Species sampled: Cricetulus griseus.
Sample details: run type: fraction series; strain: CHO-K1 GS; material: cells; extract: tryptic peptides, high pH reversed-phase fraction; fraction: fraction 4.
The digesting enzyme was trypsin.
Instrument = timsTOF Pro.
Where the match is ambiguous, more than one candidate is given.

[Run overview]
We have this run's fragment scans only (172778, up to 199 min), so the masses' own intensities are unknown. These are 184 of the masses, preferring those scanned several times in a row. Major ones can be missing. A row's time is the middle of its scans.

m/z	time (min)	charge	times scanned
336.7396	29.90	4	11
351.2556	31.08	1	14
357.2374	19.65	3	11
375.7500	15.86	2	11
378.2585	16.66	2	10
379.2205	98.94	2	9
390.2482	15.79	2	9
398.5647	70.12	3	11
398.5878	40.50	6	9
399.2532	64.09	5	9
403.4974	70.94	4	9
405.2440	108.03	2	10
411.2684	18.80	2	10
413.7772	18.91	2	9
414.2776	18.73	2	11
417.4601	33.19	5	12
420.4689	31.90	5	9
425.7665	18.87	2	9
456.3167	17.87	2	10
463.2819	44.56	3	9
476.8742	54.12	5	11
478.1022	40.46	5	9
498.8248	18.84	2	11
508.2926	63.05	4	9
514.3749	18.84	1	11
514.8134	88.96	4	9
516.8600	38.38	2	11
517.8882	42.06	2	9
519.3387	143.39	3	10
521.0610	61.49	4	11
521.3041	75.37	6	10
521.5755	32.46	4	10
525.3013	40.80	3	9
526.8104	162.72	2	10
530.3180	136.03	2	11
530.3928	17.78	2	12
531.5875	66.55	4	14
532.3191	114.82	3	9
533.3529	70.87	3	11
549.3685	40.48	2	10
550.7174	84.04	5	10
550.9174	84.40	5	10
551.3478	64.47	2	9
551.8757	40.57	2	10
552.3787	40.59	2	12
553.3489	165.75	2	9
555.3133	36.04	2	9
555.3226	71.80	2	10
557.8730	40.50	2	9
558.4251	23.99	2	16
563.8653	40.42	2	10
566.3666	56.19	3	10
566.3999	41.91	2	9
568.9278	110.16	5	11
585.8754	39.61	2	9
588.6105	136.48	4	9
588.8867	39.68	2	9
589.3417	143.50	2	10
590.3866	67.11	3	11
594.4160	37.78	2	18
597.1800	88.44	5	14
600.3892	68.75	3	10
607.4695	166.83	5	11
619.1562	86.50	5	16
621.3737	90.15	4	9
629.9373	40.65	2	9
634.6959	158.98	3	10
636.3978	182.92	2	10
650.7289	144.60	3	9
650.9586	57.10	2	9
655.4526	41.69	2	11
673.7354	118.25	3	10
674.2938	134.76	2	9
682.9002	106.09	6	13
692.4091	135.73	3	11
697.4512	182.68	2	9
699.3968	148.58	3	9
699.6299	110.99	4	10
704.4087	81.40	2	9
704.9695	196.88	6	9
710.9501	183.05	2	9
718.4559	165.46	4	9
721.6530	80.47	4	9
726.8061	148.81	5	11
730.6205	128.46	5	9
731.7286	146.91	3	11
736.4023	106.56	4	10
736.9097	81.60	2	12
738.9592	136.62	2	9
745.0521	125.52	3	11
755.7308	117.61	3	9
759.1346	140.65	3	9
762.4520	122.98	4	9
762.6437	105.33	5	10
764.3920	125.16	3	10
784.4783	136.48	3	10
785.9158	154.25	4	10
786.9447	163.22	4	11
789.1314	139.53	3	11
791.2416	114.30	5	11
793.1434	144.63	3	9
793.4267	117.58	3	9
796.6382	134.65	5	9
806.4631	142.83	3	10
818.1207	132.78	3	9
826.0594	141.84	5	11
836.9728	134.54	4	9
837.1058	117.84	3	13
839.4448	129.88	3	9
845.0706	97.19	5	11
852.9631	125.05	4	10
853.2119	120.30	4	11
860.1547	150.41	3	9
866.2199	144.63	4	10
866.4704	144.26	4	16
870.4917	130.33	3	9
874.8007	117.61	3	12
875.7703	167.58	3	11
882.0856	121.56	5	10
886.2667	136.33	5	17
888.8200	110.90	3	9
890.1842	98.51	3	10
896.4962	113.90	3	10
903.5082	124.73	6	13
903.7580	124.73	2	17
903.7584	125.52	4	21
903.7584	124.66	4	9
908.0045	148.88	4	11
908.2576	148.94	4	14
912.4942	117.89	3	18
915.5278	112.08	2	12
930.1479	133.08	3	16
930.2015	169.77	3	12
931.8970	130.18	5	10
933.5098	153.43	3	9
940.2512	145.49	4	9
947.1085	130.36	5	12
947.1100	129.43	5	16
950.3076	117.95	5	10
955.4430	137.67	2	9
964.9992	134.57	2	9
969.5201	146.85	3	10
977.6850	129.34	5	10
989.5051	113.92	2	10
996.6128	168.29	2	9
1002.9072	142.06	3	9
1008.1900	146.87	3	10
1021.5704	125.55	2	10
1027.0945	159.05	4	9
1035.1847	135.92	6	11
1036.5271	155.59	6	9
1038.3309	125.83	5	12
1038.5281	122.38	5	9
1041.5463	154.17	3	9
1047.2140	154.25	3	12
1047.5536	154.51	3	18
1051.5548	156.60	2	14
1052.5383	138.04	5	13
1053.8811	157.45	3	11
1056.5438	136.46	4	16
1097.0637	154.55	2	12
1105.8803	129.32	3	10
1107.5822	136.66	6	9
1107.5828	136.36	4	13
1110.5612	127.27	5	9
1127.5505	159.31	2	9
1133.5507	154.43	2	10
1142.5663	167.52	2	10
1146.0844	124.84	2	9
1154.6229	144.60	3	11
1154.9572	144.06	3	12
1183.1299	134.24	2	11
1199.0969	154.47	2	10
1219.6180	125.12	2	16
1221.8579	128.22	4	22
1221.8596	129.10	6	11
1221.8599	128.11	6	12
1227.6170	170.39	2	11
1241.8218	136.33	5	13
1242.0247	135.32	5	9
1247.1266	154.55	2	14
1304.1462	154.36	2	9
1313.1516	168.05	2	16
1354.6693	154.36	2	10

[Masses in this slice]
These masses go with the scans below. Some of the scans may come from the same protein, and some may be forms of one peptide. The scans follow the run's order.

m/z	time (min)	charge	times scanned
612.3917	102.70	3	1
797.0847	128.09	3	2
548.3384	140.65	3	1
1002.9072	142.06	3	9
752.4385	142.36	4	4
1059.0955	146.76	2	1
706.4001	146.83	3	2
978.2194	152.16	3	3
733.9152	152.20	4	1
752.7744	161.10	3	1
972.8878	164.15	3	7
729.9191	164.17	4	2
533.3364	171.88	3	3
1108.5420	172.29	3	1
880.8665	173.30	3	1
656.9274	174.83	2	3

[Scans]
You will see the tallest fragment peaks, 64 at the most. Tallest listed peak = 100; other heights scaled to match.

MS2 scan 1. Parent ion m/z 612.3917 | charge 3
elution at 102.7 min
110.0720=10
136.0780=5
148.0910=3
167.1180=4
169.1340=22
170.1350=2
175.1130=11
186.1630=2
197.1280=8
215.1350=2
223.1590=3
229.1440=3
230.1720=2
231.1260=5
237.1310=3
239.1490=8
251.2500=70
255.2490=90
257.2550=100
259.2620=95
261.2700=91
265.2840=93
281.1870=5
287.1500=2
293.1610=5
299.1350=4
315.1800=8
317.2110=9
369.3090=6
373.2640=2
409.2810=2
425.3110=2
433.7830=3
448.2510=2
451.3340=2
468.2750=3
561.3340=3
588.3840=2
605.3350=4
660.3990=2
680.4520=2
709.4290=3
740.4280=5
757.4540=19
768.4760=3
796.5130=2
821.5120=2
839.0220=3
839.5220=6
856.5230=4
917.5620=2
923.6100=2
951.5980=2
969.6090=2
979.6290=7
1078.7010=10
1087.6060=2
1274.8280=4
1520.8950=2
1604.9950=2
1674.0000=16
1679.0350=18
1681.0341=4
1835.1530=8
Peak annotations:
757.4540	y7
1078.7010	b4
1835.1530	p
979.6290	b3
740.4280	y7-NH3
1274.8280	b6
856.5230	y8
433.7830	b2^2+
561.3340	y5
951.5980	y9-H2O
969.6090	y9
588.3840	b5^2+
660.3990	y6
448.2510	y4
Peptide: (+304.21)-K(+304.21)EIVPVLVSSR
Assignment confidence: fairly confident, 90%
Runners-up: none close
Protein: Acetyl-CoA acetyltransferase, cytosolic (LOC100760000, G3HGP4)

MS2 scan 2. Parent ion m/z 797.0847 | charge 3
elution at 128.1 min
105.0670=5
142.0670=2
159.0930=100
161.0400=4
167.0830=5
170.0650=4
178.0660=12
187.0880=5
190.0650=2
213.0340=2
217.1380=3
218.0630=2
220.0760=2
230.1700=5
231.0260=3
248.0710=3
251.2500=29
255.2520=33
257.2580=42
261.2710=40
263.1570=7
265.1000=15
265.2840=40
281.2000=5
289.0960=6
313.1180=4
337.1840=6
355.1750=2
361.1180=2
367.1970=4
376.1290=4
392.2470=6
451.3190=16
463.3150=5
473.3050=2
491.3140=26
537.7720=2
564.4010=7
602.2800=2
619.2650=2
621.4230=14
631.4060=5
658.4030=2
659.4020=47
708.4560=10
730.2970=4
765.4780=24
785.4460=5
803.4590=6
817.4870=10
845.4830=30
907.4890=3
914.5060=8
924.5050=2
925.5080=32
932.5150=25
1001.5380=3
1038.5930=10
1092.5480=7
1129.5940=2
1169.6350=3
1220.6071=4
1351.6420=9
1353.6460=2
Peak annotations:
159.0930	immonium W
659.4020	b4
925.5080	y6
845.4830	b5
491.3140	b2
932.5150	b6
765.4780	y5
451.3190	y1
621.4230	y3
708.4560	y4
1038.5930	y7
817.4870	a5
1351.6420	b9
914.5060	b6-H2O
1092.5480	b7
564.4010	y2
289.0960	int(C(+57.02)Q)
392.2470	b1
463.3150	a2
631.4060	a4
1220.6071	b8
730.2970	int(PAWSC(+57.02)Q)
376.1290	int(SC(+57.02)Q)
1169.6350	y8
907.4890	y6-H2O
248.0710	int(SC(+57.02))
220.0760	int(SC(+57.02)-CO)
473.3050	b2-H2O
355.1750	int(PAW)
Peptide: (+304.21)-SVPAWSC(+57.02)QMIC(+57.02)GSGLK(+304.21)
Assignment confidence: confident, 99%
Runners-up: none close
Protein: Acetyl-CoA acetyltransferase, cytosolic (LOC100760000, G3HGP4)

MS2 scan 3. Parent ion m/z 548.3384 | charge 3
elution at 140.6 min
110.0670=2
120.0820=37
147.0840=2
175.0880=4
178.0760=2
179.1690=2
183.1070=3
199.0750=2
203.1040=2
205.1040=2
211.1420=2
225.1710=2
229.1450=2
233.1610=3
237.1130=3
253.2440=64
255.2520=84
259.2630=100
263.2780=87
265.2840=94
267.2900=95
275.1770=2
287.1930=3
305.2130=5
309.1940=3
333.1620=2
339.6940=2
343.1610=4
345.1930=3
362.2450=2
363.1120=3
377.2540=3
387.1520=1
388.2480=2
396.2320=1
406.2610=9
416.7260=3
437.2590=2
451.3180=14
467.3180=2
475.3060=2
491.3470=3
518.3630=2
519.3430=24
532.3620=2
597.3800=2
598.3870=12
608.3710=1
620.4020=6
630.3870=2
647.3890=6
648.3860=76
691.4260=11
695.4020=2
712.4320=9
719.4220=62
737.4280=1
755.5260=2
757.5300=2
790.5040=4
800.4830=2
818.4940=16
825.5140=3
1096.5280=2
Peak annotations:
648.3860	b3
719.4220	b4
120.0820	immonium F
519.3430	b2
818.4940	b5
451.3180	y1
598.3870	y2
691.4260	a4
406.2610	b1
712.4320	y3
305.2130	tag ion
491.3470	a2
825.5140	y4
695.4020	y3-NH3
800.4830	b5-H2O
Peptide: (+304.21)-TLEAVLNFK(+304.21)
Assignment confidence: confident, 99%
Runners-up: none close
Protein: Trafficking protein particle complex subunit 9 isoform X3 (Trappc9, A0A9J7FGG9)

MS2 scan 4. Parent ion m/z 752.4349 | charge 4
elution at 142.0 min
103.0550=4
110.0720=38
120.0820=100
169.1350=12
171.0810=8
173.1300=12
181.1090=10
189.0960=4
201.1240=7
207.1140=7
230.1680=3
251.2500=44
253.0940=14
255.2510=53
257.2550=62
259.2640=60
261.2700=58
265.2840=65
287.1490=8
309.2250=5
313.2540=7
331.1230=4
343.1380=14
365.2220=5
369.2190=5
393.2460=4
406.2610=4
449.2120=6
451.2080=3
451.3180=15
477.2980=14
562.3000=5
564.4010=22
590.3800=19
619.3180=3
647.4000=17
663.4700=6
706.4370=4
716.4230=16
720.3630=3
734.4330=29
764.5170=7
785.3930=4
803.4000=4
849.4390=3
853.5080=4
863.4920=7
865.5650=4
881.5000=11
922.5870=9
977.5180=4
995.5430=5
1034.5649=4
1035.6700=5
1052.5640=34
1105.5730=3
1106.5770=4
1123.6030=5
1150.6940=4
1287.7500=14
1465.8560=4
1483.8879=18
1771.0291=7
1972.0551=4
Peak annotations:
120.0820	immonium F
110.0720	immonium H
1052.5640	b8
734.4330	b5
564.4010	y2
590.3800	b3
647.4000	b4
716.4230	b5-H2O
451.3180	y1
253.0940	int(HD)
477.2980	b2
1287.7500	y9
881.5000	b6
922.5870	y6
201.1240	int(LS)
863.4920	b6-H2O
764.5170	y4
1771.0291	y14
663.4700	y3
449.2120	int(PVHD)
995.5430	b7
1035.6700	y7
562.3000	int(PVHDL)
1123.6030	b9
706.4370	a5
1106.5770	b9-NH3
1465.8560	y11-H2O
1150.6940	y8
406.2610	b1
865.5650	y5
1972.0551	b17
853.5080	a6
619.3180	int(PVHDLG)
Peptide: (+304.21)-TAIGSFNGALSTVPVHDLGTTVIK(+304.21)
Assignment confidence: confident, 99%
Runners-up: none close
Protein: Acetyl-CoA acetyltransferase, cytosolic (LOC100760000, G3HGP4)

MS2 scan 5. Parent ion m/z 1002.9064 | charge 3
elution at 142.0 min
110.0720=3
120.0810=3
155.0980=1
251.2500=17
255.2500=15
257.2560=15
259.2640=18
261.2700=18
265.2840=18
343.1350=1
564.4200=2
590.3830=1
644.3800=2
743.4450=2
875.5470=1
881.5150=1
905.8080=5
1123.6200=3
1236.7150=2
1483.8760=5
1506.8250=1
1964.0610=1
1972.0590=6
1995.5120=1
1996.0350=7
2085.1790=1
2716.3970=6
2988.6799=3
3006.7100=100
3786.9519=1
Same neutral mass as scan 4, at another charge and at about the same time. Recurring here: that scan's b3, b6, b9 and b17.
Peak annotations:
1972.0590	b17
1483.8760	y11
120.0810	immonium F
1123.6200	b9
110.0720	immonium H
1236.7150	b10
644.3800	y9^2+
2085.1790	b18
1506.8250	b13-NH3
590.3830	b3
881.5150	b6
Peptide: (+304.21)-TAIGSFNGALSTVPVHDLGTTVIK(+304.21)
Assignment confidence: fairly confident, 90%
Runners-up: none close
Protein: Acetyl-CoA acetyltransferase, cytosolic (LOC100760000, G3HGP4)

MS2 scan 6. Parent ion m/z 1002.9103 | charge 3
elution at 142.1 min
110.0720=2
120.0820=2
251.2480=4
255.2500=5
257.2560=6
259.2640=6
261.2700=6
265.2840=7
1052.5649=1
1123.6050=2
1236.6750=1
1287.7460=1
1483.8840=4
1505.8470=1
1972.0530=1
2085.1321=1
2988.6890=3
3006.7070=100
The same neutral mass as scan 4, at another charge and at about the same time. Shared peaks include that scan's b8, b9, b17 and y9.
Peak annotations:
3006.7070	p
1483.8840	y11
110.0720	immonium H
120.0820	immonium F
1123.6050	b9
1236.6750	b10
1052.5649	b8
1505.8470	b13-H2O
1972.0530	b17
2085.1321	b18
1287.7460	y9
Peptide: (+304.21)-TAIGSFNGALSTVPVHDLGTTVIK(+304.21)
Assignment confidence: fairly confident, 90%
Runners-up: none close
Protein: Acetyl-CoA acetyltransferase, cytosolic (LOC100760000, G3HGP4)

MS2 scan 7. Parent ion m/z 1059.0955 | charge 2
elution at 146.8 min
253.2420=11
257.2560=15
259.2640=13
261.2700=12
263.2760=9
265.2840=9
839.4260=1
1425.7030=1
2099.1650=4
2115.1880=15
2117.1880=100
Peak annotations:
2117.1880	p
839.4260	b5
Peptide: (+304.21)-DGTFNPQTIFQIK(+304.21)
Assignment confidence: tentative, 60%
Runners-up: none close
Protein: Bromodomain-containing protein 4-like (LOC113832785, A0A9J7EYU5), if the peptide is right

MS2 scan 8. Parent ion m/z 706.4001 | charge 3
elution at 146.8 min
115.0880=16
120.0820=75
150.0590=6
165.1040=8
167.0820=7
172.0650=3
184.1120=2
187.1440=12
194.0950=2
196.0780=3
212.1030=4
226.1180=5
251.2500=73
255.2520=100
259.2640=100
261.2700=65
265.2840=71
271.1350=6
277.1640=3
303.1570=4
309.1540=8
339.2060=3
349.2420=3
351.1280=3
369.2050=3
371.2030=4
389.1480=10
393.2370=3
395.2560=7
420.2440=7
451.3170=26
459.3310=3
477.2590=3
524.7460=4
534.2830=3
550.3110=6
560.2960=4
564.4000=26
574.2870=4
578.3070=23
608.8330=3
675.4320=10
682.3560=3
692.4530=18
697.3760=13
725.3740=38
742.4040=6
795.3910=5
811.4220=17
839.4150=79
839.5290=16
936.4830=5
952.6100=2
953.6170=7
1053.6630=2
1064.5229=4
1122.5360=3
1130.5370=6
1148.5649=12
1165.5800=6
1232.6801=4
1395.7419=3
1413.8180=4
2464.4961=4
Peak annotations:
839.4150	b5
120.0820	immonium F
725.3740	b4
564.4000	y2
451.3170	y1
578.3070	b3
692.4530	y3
811.4220	a5
839.5290	y4
697.3760	a4
1148.5649	b8-NH3
675.4320	y3-NH3
420.2440	b1
550.3110	a3
1165.5800	b8
936.4830	b6
1064.5229	b7
560.2960	b3-H2O
477.2590	b2
952.6100	y5
1053.6630	y6
Peptide: (+304.21)-DGTFNPQTIFQIK(+304.21)
Assignment confidence: confident, 99%
Runners-up: none close
Protein: Bromodomain-containing protein 4-like (LOC113832785, A0A9J7EYU5)

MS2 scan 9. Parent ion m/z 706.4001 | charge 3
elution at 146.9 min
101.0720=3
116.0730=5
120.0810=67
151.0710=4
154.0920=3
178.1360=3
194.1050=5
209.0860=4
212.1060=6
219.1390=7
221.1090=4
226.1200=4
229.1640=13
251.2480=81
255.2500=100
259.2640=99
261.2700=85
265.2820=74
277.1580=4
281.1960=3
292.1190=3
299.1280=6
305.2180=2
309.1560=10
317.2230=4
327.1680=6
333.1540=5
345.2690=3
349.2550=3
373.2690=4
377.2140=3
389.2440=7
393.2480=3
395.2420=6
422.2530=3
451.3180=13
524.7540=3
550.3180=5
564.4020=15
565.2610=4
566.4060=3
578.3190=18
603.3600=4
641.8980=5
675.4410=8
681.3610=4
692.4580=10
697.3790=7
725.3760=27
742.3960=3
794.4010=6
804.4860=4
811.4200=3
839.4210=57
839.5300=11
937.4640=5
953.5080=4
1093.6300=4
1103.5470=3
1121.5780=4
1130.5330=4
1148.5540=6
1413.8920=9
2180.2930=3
The same precursor as scan 8 and at about the same time. Recurring here: scan 8's b4, b5, y1, y2, y3 and y4.
Peak annotations:
120.0810	immonium F
839.4210	b5
725.3760	b4
564.4020	y2
451.3180	y1
839.5300	y4
692.4580	y3
309.1560	int(PQT-H2O)
675.4410	y3-NH3
697.3790	a4
1148.5540	b8-NH3
327.1680	int(PQT)
550.3180	a3
811.4200	a5
101.0720	immonium Q
Peptide: (+304.21)-DGTFNPQTIFQIK(+304.21)
Assignment confidence: confident, 99%
Runners-up: none close
Protein: Bromodomain-containing protein 4-like (LOC113832785, A0A9J7EYU5)

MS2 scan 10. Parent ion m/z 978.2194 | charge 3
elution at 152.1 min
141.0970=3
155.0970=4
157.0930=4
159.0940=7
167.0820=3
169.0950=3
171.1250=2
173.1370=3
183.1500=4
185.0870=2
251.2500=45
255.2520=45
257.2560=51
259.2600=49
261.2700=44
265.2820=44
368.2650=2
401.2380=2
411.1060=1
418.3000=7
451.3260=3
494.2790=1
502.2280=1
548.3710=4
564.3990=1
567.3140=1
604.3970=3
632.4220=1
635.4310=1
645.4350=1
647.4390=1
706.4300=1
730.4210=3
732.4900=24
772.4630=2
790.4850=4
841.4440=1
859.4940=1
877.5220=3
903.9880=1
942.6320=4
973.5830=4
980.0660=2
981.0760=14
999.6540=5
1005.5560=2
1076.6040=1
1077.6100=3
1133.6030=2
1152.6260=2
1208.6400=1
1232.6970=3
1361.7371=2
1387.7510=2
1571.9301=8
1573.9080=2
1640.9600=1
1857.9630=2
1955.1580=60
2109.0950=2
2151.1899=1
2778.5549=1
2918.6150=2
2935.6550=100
Peak annotations:
732.4900	y4
1571.9301	y13
418.3000	b1
159.0940	immonium W
999.6540	y7
790.4850	b4
942.6320	y6
604.3970	b3
1232.6970	b9
877.5220	b5
451.3260	y1
1361.7371	b10
1005.5560	b6
772.4630	b4-H2O
635.4310	y3
1076.6040	b7
1208.6400	y21^2+
564.3990	y2
859.4940	b5-H2O
Peptide: (+304.21)-IVSWSQAGVEPSIM(+15.99)GAGPIPAIK(+304.21)
Assignment confidence: fairly confident, 90%
Runners-up: none close
Protein: Acetyl-CoA acetyltransferase, cytosolic (LOC100760000, G3HGP4)

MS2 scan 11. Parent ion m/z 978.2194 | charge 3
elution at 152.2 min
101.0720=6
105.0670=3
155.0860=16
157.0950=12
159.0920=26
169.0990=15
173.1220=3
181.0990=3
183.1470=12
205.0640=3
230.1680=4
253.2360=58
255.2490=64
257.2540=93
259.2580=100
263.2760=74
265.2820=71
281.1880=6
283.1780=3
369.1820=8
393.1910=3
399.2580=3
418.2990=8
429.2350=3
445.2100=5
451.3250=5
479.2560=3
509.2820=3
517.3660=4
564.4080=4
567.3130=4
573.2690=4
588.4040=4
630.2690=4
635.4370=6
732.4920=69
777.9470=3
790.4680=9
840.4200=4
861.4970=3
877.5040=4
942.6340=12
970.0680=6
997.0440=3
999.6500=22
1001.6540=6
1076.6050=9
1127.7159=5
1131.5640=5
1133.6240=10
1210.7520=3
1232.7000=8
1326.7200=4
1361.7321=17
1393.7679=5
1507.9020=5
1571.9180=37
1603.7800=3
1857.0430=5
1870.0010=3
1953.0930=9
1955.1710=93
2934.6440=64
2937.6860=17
The same precursor as scan 10 and at about the same time. The peaks in common include that scan's b10, y1, y2, y3, y4, y6, y7 and y13.
Peak annotations:
732.4920	y4
1571.9180	y13
159.0920	immonium W
999.6500	y7
1361.7321	b10
942.6340	y6
1133.6240	b8
1076.6050	b7
790.4680	b4
1232.7000	b9
418.2990	b1
635.4370	y3
101.0720	immonium Q
445.2100	int(PSIM(+15.99))
1857.0430	y16
451.3250	y1
1127.7159	y9
517.3660	b2
573.2690	int(PSIM(+15.99)GA)
564.4080	y2
877.5040	b5
777.9470	y13-NH3^2+
1210.7520	y10-CH4SO
1870.0010	b16-CH4SO
Peptide: (+304.21)-IVSWSQAGVEPSIM(+15.99)GAGPIPAIK(+304.21)
Assignment confidence: confident, 99%
Runners-up: none close
Protein: Acetyl-CoA acetyltransferase, cytosolic (LOC100760000, G3HGP4)

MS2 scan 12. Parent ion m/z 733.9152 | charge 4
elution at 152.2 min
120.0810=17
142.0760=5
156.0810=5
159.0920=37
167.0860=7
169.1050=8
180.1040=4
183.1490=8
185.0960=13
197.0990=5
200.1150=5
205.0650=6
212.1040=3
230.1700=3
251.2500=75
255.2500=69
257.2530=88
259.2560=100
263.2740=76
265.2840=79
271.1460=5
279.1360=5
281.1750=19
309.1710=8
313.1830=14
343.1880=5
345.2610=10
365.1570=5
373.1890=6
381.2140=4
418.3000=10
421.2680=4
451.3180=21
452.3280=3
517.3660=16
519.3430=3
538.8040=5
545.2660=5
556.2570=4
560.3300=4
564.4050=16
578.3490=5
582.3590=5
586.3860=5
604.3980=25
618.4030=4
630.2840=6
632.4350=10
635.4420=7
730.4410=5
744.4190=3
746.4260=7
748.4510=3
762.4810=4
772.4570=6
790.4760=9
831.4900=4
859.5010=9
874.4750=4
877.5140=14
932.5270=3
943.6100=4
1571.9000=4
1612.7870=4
Same neutral mass as scan 10, in a different charge state and at about the same time. Shared peaks include that scan's b1, b3, b4, b5, y1, y2, y3 and y13.
Peak annotations:
159.0920	immonium W
604.3980	b3
451.3180	y1
517.3660	b2
564.4050	y2
877.5140	b5
418.3000	b1
859.5010	b5-H2O
790.4760	b4
635.4420	y3
772.4570	b4-H2O
586.3860	b3-H2O
762.4810	a4
1571.9000	y13
618.4030	y3-NH3
Peptide: (+304.21)-IVSWSQAGVEPSIM(+15.99)GAGPIPAIK(+304.21)
Assignment confidence: fairly confident, 90%
Runners-up: none close
Protein: Acetyl-CoA acetyltransferase, cytosolic (LOC100760000, G3HGP4)

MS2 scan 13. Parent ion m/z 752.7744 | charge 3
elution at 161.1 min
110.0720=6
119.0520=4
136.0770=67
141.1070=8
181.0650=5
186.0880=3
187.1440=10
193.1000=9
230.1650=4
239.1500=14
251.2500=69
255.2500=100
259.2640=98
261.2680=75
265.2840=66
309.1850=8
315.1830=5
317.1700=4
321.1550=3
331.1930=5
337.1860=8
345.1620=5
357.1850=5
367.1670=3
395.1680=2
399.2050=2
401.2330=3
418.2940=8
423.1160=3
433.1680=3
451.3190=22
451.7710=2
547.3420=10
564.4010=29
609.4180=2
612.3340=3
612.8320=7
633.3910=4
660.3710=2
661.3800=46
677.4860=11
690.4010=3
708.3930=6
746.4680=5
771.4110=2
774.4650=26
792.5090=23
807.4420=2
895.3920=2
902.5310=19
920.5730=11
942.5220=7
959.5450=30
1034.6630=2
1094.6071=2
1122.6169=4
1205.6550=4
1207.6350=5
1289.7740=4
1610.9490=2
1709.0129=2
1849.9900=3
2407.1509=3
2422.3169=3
Peak annotations:
136.0770	immonium Y
661.3800	b3
959.5450	b6
564.4010	y2
774.4650	b4
792.5090	y4
451.3190	y1
902.5310	b5
677.4860	y3
920.5730	y5
547.3420	b2
418.2940	b1
942.5220	b6-NH3
746.4680	a4
1122.6169	b7
633.3910	a3
1205.6550	b8-H2O
1094.6071	a7
Peptide: (+304.21)-LENLQGYTLQDLLK(+304.21)
Assignment confidence: confident, 99%
Runners-up: none close
Protein: Bromodomain-containing protein 4-like (LOC113832785, A0A9J7EYU5)

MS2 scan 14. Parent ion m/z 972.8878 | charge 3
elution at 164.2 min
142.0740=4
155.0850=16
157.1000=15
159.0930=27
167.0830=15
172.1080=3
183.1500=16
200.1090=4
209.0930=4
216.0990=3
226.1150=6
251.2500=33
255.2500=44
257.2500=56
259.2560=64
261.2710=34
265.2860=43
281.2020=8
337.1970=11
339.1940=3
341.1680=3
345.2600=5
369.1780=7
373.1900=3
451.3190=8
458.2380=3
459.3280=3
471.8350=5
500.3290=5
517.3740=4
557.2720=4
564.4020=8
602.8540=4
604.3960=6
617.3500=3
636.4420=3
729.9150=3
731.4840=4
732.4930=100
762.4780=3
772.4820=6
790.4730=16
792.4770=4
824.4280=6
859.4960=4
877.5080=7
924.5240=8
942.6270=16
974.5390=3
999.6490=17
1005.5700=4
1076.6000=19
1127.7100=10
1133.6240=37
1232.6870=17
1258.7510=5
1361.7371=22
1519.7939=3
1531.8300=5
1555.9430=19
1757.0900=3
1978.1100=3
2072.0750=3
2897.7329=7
Relative to scan 12, this peptide measures about 15.99 Da lighter. Recurring here: scan 12's b3, b4, b5, y1 and y2.
Peak annotations:
732.4930	y4
1133.6240	b8
159.0930	immonium W
1361.7371	b10
1076.6000	b7
1232.6870	b9
999.6490	y7
790.4730	b4
942.6270	y6
1127.7100	y9
451.3190	y1
564.4020	y2
877.5080	b5
604.3960	b3
500.3290	y7^2+
1258.7510	y10
557.2720	int(PSIMGA)
1005.5700	b6
859.4960	b5-H2O
762.4780	a4
2072.0750	b18
216.0990	int(SQ)
373.1900	int(IMGA)
Peptide: (+304.21)-IVSWSQAGVEPSIMGAGPIPAIK(+304.21)
Assignment confidence: confident, 99%
Runners-up: none close
Protein: Acetyl-CoA acetyltransferase, cytosolic (LOC100760000, G3HGP4)

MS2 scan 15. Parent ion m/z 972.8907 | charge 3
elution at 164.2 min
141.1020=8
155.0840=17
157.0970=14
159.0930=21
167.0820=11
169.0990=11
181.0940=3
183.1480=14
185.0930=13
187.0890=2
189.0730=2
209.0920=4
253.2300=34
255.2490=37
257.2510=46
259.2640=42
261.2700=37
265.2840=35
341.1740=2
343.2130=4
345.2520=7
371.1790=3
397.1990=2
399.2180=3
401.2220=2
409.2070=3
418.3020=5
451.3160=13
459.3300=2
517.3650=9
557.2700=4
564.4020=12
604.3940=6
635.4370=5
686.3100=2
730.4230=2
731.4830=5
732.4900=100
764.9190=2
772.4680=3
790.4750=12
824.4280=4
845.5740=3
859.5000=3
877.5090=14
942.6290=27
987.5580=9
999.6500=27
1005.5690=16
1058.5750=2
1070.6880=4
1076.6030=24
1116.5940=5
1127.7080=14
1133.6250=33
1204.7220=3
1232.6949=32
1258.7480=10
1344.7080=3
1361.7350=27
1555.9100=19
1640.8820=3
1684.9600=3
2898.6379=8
The same precursor as scan 14 and at about the same time. Recurring here: scan 14's b10, y1, y2, y4, y6, y7, y9 and y10.
Peak annotations:
732.4900	y4
1133.6250	b8
1232.6949	b9
1361.7350	b10
942.6290	y6
999.6500	y7
1076.6030	b7
159.0930	immonium W
1555.9100	y13
1005.5690	b6
877.5090	b5
157.0970	int(GV)
1127.7080	y9
185.0930	int(PS)
451.3160	y1
790.4750	b4
564.4020	y2
167.0820	int(PS-H2O)
1258.7480	y10
987.5580	b6-H2O
517.3650	b2
604.3940	b3
635.4370	y3
418.3020	b1
1116.5940	b8-NH3
1070.6880	y8
557.2700	int(PSIMGA)
1684.9600	y14
845.5740	y5
1344.7080	b10-NH3
1640.8820	b13-H2O
859.5000	b5-H2O
772.4680	b4-H2O
Peptide: (+304.21)-IVSWSQAGVEPSIMGAGPIPAIK(+304.21)
Assignment confidence: confident, 99%
Runners-up: none close
Protein: Acetyl-CoA acetyltransferase, cytosolic (LOC100760000, G3HGP4)

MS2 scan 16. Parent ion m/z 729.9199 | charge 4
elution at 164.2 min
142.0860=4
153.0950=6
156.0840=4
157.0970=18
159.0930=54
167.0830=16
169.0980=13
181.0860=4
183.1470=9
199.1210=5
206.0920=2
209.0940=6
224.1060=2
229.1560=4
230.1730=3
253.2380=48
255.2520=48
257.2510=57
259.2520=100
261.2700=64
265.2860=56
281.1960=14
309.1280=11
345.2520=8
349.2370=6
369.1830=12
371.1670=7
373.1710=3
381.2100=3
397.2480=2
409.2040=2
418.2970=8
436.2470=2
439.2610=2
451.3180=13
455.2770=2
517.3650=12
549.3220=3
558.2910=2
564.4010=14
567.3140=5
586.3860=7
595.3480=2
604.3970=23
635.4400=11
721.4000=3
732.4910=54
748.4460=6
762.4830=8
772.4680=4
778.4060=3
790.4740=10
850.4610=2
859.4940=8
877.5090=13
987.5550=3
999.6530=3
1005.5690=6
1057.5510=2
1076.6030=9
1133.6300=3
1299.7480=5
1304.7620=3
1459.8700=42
Same neutral mass as scan 15, at another charge and at about the same time. Shared peaks include scan 15's b6, b7, b8, y1, y2, y3, y4 and y7.
Peak annotations:
732.4910	y4
159.0930	immonium W
604.3970	b3
564.4010	y2
877.5090	b5
451.3180	y1
517.3650	b2
635.4400	y3
790.4740	b4
1076.6030	b7
859.4940	b5-H2O
418.2970	b1
762.4830	a4
586.3860	b3-H2O
1005.5690	b6
772.4680	b4-H2O
987.5550	b6-H2O
1133.6300	b8
999.6530	y7
Peptide: (+304.21)-IVSWSQAGVEPSIMGAGPIPAIK(+304.21)
Assignment confidence: confident, 99%
Runners-up: none close
Protein: Acetyl-CoA acetyltransferase, cytosolic (LOC100760000, G3HGP4)

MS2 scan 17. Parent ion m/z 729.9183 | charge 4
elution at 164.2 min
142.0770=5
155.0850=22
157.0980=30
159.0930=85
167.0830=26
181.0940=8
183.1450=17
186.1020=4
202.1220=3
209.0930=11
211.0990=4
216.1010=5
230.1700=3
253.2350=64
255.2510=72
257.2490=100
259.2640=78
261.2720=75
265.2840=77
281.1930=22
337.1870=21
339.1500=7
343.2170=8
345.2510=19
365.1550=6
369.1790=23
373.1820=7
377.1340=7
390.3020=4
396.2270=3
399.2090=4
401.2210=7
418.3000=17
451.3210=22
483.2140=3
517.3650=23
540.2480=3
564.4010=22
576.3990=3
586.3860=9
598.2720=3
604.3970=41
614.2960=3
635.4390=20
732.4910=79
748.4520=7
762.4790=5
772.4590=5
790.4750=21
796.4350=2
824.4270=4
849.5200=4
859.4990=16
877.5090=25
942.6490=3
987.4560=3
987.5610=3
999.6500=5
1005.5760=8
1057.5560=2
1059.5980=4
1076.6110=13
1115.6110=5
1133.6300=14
The same neutral mass as scan 14, at another charge and at about the same time. Recurring here: scan 14's b5, b6, b7, b8, y1, y2, y4 and y7.
Peak annotations:
159.0930	immonium W
732.4910	y4
604.3970	b3
877.5090	b5
517.3650	b2
451.3210	y1
564.4010	y2
790.4750	b4
635.4390	y3
418.3000	b1
859.4990	b5-H2O
1133.6300	b8
1076.6110	b7
586.3860	b3-H2O
1005.5760	b6
762.4790	a4
1115.6110	b8-H2O
772.4590	b4-H2O
999.6500	y7
390.3020	a1
576.3990	a3
987.5610	b6-H2O
Peptide: (+304.21)-IVSWSQAGVEPSIMGAGPIPAIK(+304.21)
Assignment confidence: confident, 99%
Runners-up: none close
Protein: Acetyl-CoA acetyltransferase, cytosolic (LOC100760000, G3HGP4)

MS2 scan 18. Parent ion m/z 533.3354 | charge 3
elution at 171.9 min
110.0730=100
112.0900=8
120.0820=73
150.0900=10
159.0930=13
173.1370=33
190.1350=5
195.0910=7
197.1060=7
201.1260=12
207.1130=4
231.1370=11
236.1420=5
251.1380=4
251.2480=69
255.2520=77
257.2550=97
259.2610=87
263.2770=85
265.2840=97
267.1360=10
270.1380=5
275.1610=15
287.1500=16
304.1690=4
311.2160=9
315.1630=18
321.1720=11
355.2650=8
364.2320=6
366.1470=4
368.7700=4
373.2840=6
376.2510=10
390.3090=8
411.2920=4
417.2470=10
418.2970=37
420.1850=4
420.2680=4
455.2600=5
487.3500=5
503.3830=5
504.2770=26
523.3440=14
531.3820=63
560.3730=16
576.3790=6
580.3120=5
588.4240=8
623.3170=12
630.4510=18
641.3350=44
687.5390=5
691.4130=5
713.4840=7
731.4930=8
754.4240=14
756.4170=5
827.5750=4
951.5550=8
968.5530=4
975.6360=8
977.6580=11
Peak annotations:
110.0730	immonium H
531.3820	b2
641.3350	y5
418.2970	b1
504.2770	y4
630.4510	b3
754.4240	y6
321.1720	y5^2+
417.2470	y3
731.4930	b4
713.4840	b4-H2O
364.2320	int(LLH)
503.3830	a2
968.5530	y8
Peptide: (+304.21)-ILVTLLHSLER
Assignment confidence: confident, 99%
Runners-up: none close
Protein: Acetyl-CoA acetyltransferase, cytosolic (LOC100760000, G3HGP4)

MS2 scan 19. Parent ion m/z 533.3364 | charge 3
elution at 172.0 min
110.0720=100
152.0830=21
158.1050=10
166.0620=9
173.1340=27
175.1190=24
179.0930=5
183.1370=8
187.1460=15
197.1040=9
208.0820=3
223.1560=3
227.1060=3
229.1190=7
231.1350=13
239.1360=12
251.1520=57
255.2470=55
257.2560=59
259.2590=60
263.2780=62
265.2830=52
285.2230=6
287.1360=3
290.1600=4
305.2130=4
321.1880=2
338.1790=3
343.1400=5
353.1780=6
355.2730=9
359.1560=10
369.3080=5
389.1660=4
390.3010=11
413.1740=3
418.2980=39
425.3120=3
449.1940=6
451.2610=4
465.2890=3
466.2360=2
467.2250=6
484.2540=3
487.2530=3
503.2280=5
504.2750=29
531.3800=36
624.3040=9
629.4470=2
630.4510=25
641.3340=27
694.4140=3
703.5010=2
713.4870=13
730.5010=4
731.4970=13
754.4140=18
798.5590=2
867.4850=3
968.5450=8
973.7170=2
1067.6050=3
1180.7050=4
The same precursor as scan 18 and at about the same time. Recurring here: that scan's b1, b2, b3, b4, y4, y5, y6 and y8.
Peak annotations:
110.0720	immonium H
418.2980	b1
531.3800	b2
504.2750	y4
641.3340	y5
630.4510	b3
175.1190	y1
754.4140	y6
713.4870	b4-H2O
731.4970	b4
390.3010	a1
624.3040	y5-NH3
968.5450	y8
467.2250	int(HSLE)
451.2610	int(LLHS)
305.2130	tag ion
1180.7050	y10
338.1790	int(LHS)
1067.6050	y9
487.2530	y4-NH3
287.1360	y2-NH3
703.5010	a4
Peptide: (+304.21)-ILVTLLHSLER
Assignment confidence: confident, 99%
Runners-up: none close
Protein: Acetyl-CoA acetyltransferase, cytosolic (LOC100760000, G3HGP4)

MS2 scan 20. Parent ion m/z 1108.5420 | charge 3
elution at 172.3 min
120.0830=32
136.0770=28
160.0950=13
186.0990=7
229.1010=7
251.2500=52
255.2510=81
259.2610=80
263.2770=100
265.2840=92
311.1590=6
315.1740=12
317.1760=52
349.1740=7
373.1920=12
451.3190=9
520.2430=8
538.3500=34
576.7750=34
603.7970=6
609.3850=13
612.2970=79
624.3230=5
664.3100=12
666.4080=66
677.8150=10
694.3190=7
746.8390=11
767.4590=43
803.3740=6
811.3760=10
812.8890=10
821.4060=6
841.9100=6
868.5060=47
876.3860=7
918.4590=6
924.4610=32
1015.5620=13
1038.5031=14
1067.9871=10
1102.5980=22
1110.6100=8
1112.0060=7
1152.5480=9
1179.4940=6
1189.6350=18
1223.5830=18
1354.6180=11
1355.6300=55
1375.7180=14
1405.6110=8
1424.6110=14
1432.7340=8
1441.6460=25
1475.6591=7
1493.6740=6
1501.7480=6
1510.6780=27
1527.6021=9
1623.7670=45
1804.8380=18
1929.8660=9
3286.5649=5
Peak annotations:
666.4080	y4
868.5060	y6
1623.7670	b12-H2O
767.4590	y5
538.3500	y2
924.4610	b5
120.0830	immonium F
136.0770	immonium Y
1510.6780	b11-H2O
1441.6460	b10
1102.5980	y8
1189.6350	y9
1223.5830	b8
1804.8380	b13
1424.6110	b10-NH3
1038.5031	b6
1375.7180	y10
1015.5620	y7
609.3850	y3
664.3100	b3
1354.6180	b9
811.3760	b4
451.3190	y1
1152.5480	b7
1432.7340	y11
1501.7480	y12-H2O
841.9100	y13^2+
Peptide: (+304.21)-EDDFLNNAMSSLYSGWSSFTTGASK(+304.21)
Assignment confidence: confident, 99%
Runners-up: none close
Protein: ADP-ribosylation factor GTPase-activating protein 1 (Arfgap1, A0A9J7JU57)

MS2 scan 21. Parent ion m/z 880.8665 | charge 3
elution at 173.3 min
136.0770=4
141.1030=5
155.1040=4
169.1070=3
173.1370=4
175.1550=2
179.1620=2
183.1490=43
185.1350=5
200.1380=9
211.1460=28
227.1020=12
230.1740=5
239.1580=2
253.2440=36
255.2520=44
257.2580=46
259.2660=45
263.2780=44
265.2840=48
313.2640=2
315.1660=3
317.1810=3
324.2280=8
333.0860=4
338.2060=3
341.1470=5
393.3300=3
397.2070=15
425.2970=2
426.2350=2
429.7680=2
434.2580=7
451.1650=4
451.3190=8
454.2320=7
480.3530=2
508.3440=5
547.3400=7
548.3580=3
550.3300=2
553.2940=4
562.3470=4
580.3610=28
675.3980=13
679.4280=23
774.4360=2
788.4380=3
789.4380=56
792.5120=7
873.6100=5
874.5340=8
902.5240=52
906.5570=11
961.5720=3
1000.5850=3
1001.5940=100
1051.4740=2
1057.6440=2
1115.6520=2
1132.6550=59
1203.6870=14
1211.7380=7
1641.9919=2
Peak annotations:
1001.5940	b6
1132.6550	y7
789.4380	b4
902.5240	b5
580.3610	y2
679.4280	y3
1203.6870	y8
675.3980	b3
227.1020	int(PE)
906.5570	y5
324.2280	int(PLL)
451.3190	y1
874.5340	a5
792.5120	y4
434.2580	b1
1211.7380	b8
454.2320	int(PENL)
547.3400	b2
341.1470	int(PEN)
562.3470	y2-H2O
553.2940	int(PENLV)
Peptide: (+304.21)-ELQNLVPLLLAPENLVEK(+304.21)
Assignment confidence: confident, 99%
Runners-up: none close
Protein: Atlastin GTPase 2 (Atl2, A0A8C2LQD1)

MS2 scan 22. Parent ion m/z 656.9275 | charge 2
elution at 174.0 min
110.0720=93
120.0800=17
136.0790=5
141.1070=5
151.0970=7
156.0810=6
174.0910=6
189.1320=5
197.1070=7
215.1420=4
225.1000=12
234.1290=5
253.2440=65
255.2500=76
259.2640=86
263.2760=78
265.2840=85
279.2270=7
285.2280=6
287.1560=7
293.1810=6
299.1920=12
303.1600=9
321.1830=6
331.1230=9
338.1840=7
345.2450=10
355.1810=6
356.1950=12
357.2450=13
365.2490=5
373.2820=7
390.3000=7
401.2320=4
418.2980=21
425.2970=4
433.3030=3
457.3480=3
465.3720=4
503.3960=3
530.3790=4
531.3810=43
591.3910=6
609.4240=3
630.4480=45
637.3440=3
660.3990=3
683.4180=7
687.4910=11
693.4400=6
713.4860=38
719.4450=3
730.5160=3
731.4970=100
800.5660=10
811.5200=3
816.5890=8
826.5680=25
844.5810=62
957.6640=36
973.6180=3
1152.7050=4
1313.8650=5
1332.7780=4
Compared with scan 18, the neutral mass is about 285.14 Da lighter. Recurring here: scan 18's b1, b2, b3 and b4. Shifted by that mass: scan 18's y5 to 356.1950 (y3 here).
Peak annotations:
731.4970	b4
110.0720	immonium H
844.5810	b5
630.4480	b3
531.3810	b2
713.4860	b4-H2O
957.6640	b6
826.5680	b5-H2O
418.2980	b1
225.1000	int(HS)
356.1950	y3
816.5890	a5
390.3000	a1
338.1840	y3-H2O
Peptide: (+304.21)-ILVTLLHSL
Assignment confidence: confident, 99%
Runners-up: none close
Protein: Acetyl-CoA acetyltransferase, cytosolic (LOC100760000, G3HGP4)

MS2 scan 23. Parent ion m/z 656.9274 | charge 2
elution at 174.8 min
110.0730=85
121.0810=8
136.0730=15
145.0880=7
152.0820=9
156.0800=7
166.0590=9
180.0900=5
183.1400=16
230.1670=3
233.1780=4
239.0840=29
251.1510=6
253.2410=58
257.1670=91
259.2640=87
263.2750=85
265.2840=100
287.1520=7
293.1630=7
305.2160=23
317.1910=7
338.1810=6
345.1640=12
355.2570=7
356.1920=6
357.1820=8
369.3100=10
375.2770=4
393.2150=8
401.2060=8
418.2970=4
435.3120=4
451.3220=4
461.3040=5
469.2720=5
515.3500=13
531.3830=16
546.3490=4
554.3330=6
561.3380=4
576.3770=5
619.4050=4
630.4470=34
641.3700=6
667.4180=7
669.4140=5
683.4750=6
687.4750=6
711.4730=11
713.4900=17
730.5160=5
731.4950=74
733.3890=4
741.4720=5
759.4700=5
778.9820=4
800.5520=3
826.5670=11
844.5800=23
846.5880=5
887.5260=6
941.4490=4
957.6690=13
Same precursor as scan 22. Recurring here: scan 22's b1, b2, b3, b4, b5, b6 and y3.
Peak annotations:
110.0730	immonium H
731.4950	b4
630.4470	b3
844.5800	b5
305.2160	tag ion
713.4900	b4-H2O
531.3830	b2
957.6690	b6
826.5670	b5-H2O
356.1920	y3
338.1810	y3-H2O
469.2720	y4
418.2970	b1
Peptide: (+304.21)-ILVTLLHSL
Assignment confidence: confident, 99%
Runners-up: none close
Protein: Acetyl-CoA acetyltransferase, cytosolic (LOC100760000, G3HGP4)

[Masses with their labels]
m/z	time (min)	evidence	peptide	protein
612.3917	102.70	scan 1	(+304.21)-K(+304.21)EIVPVLVSSR	Acetyl-CoA acetyltransferase, cytosolic (G3HGP4)
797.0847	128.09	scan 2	(+304.21)-SVPAWSC(+57.02)QMIC(+57.02)GSGLK(+304.21)	Acetyl-CoA acetyltransferase, cytosolic (G3HGP4)
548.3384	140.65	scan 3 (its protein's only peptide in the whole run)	(+304.21)-TLEAVLNFK(+304.21)	Trappc9 (rests on one peptide)
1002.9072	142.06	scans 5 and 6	(+304.21)-TAIGSFNGALSTVPVHDLGTTVIK(+304.21)	Acetyl-CoA acetyltransferase, cytosolic (G3HGP4)
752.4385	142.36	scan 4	(+304.21)-TAIGSFNGALSTVPVHDLGTTVIK(+304.21)	Acetyl-CoA acetyltransferase, cytosolic (G3HGP4)
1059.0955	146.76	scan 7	(+304.21)-DGTFNPQTIFQIK(+304.21) (uncertain)	Bromodomain-containing protein 4-like (A0A9J7EYU5), if the peptide is right
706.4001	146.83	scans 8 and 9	(+304.21)-DGTFNPQTIFQIK(+304.21)	Bromodomain-containing protein 4-like (A0A9J7EYU5)
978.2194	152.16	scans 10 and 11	(+304.21)-IVSWSQAGVEPSIM(+15.99)GAGPIPAIK(+304.21)	Acetyl-CoA acetyltransferase, cytosolic (G3HGP4)
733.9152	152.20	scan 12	(+304.21)-IVSWSQAGVEPSIM(+15.99)GAGPIPAIK(+304.21)	Acetyl-CoA acetyltransferase, cytosolic (G3HGP4)
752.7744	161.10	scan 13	(+304.21)-LENLQGYTLQDLLK(+304.21)	Bromodomain-containing protein 4-like (A0A9J7EYU5)
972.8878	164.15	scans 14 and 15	(+304.21)-IVSWSQAGVEPSIMGAGPIPAIK(+304.21)	Acetyl-CoA acetyltransferase, cytosolic (G3HGP4)
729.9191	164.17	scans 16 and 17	(+304.21)-IVSWSQAGVEPSIMGAGPIPAIK(+304.21)	Acetyl-CoA acetyltransferase, cytosolic (G3HGP4)
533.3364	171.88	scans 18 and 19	(+304.21)-ILVTLLHSLER	Acetyl-CoA acetyltransferase, cytosolic (G3HGP4)
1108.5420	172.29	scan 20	(+304.21)-EDDFLNNAMSSLYSGWSSFTTGASK(+304.21)	Arfgap1
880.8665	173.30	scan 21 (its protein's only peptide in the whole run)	(+304.21)-ELQNLVPLLLAPENLVEK(+304.21)	Atl2 (rests on one peptide)
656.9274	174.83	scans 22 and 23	(+304.21)-ILVTLLHSL	Acetyl-CoA acetyltransferase, cytosolic (G3HGP4)

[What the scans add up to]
- Scans 1, 2, 4, 5, 6, 10, 11, 12, 14, 15, 16, 17, 18, 19, 22 and 23: 6 peptides of Acetyl-CoA acetyltransferase, cytosolic (LOC100760000, G3HGP4). These scans cover residues 16-39, 82-97, 200-210, 280-302 and 362-372 of its 397 residues.
- Scans 8, 9 and 13: 2 peptides of Bromodomain-containing protein 4-like (LOC113832785, A0A9J7EYU5). These scans cover residues 124-136 and 490-503 of its 616 residues. Scan 7 may belong here too.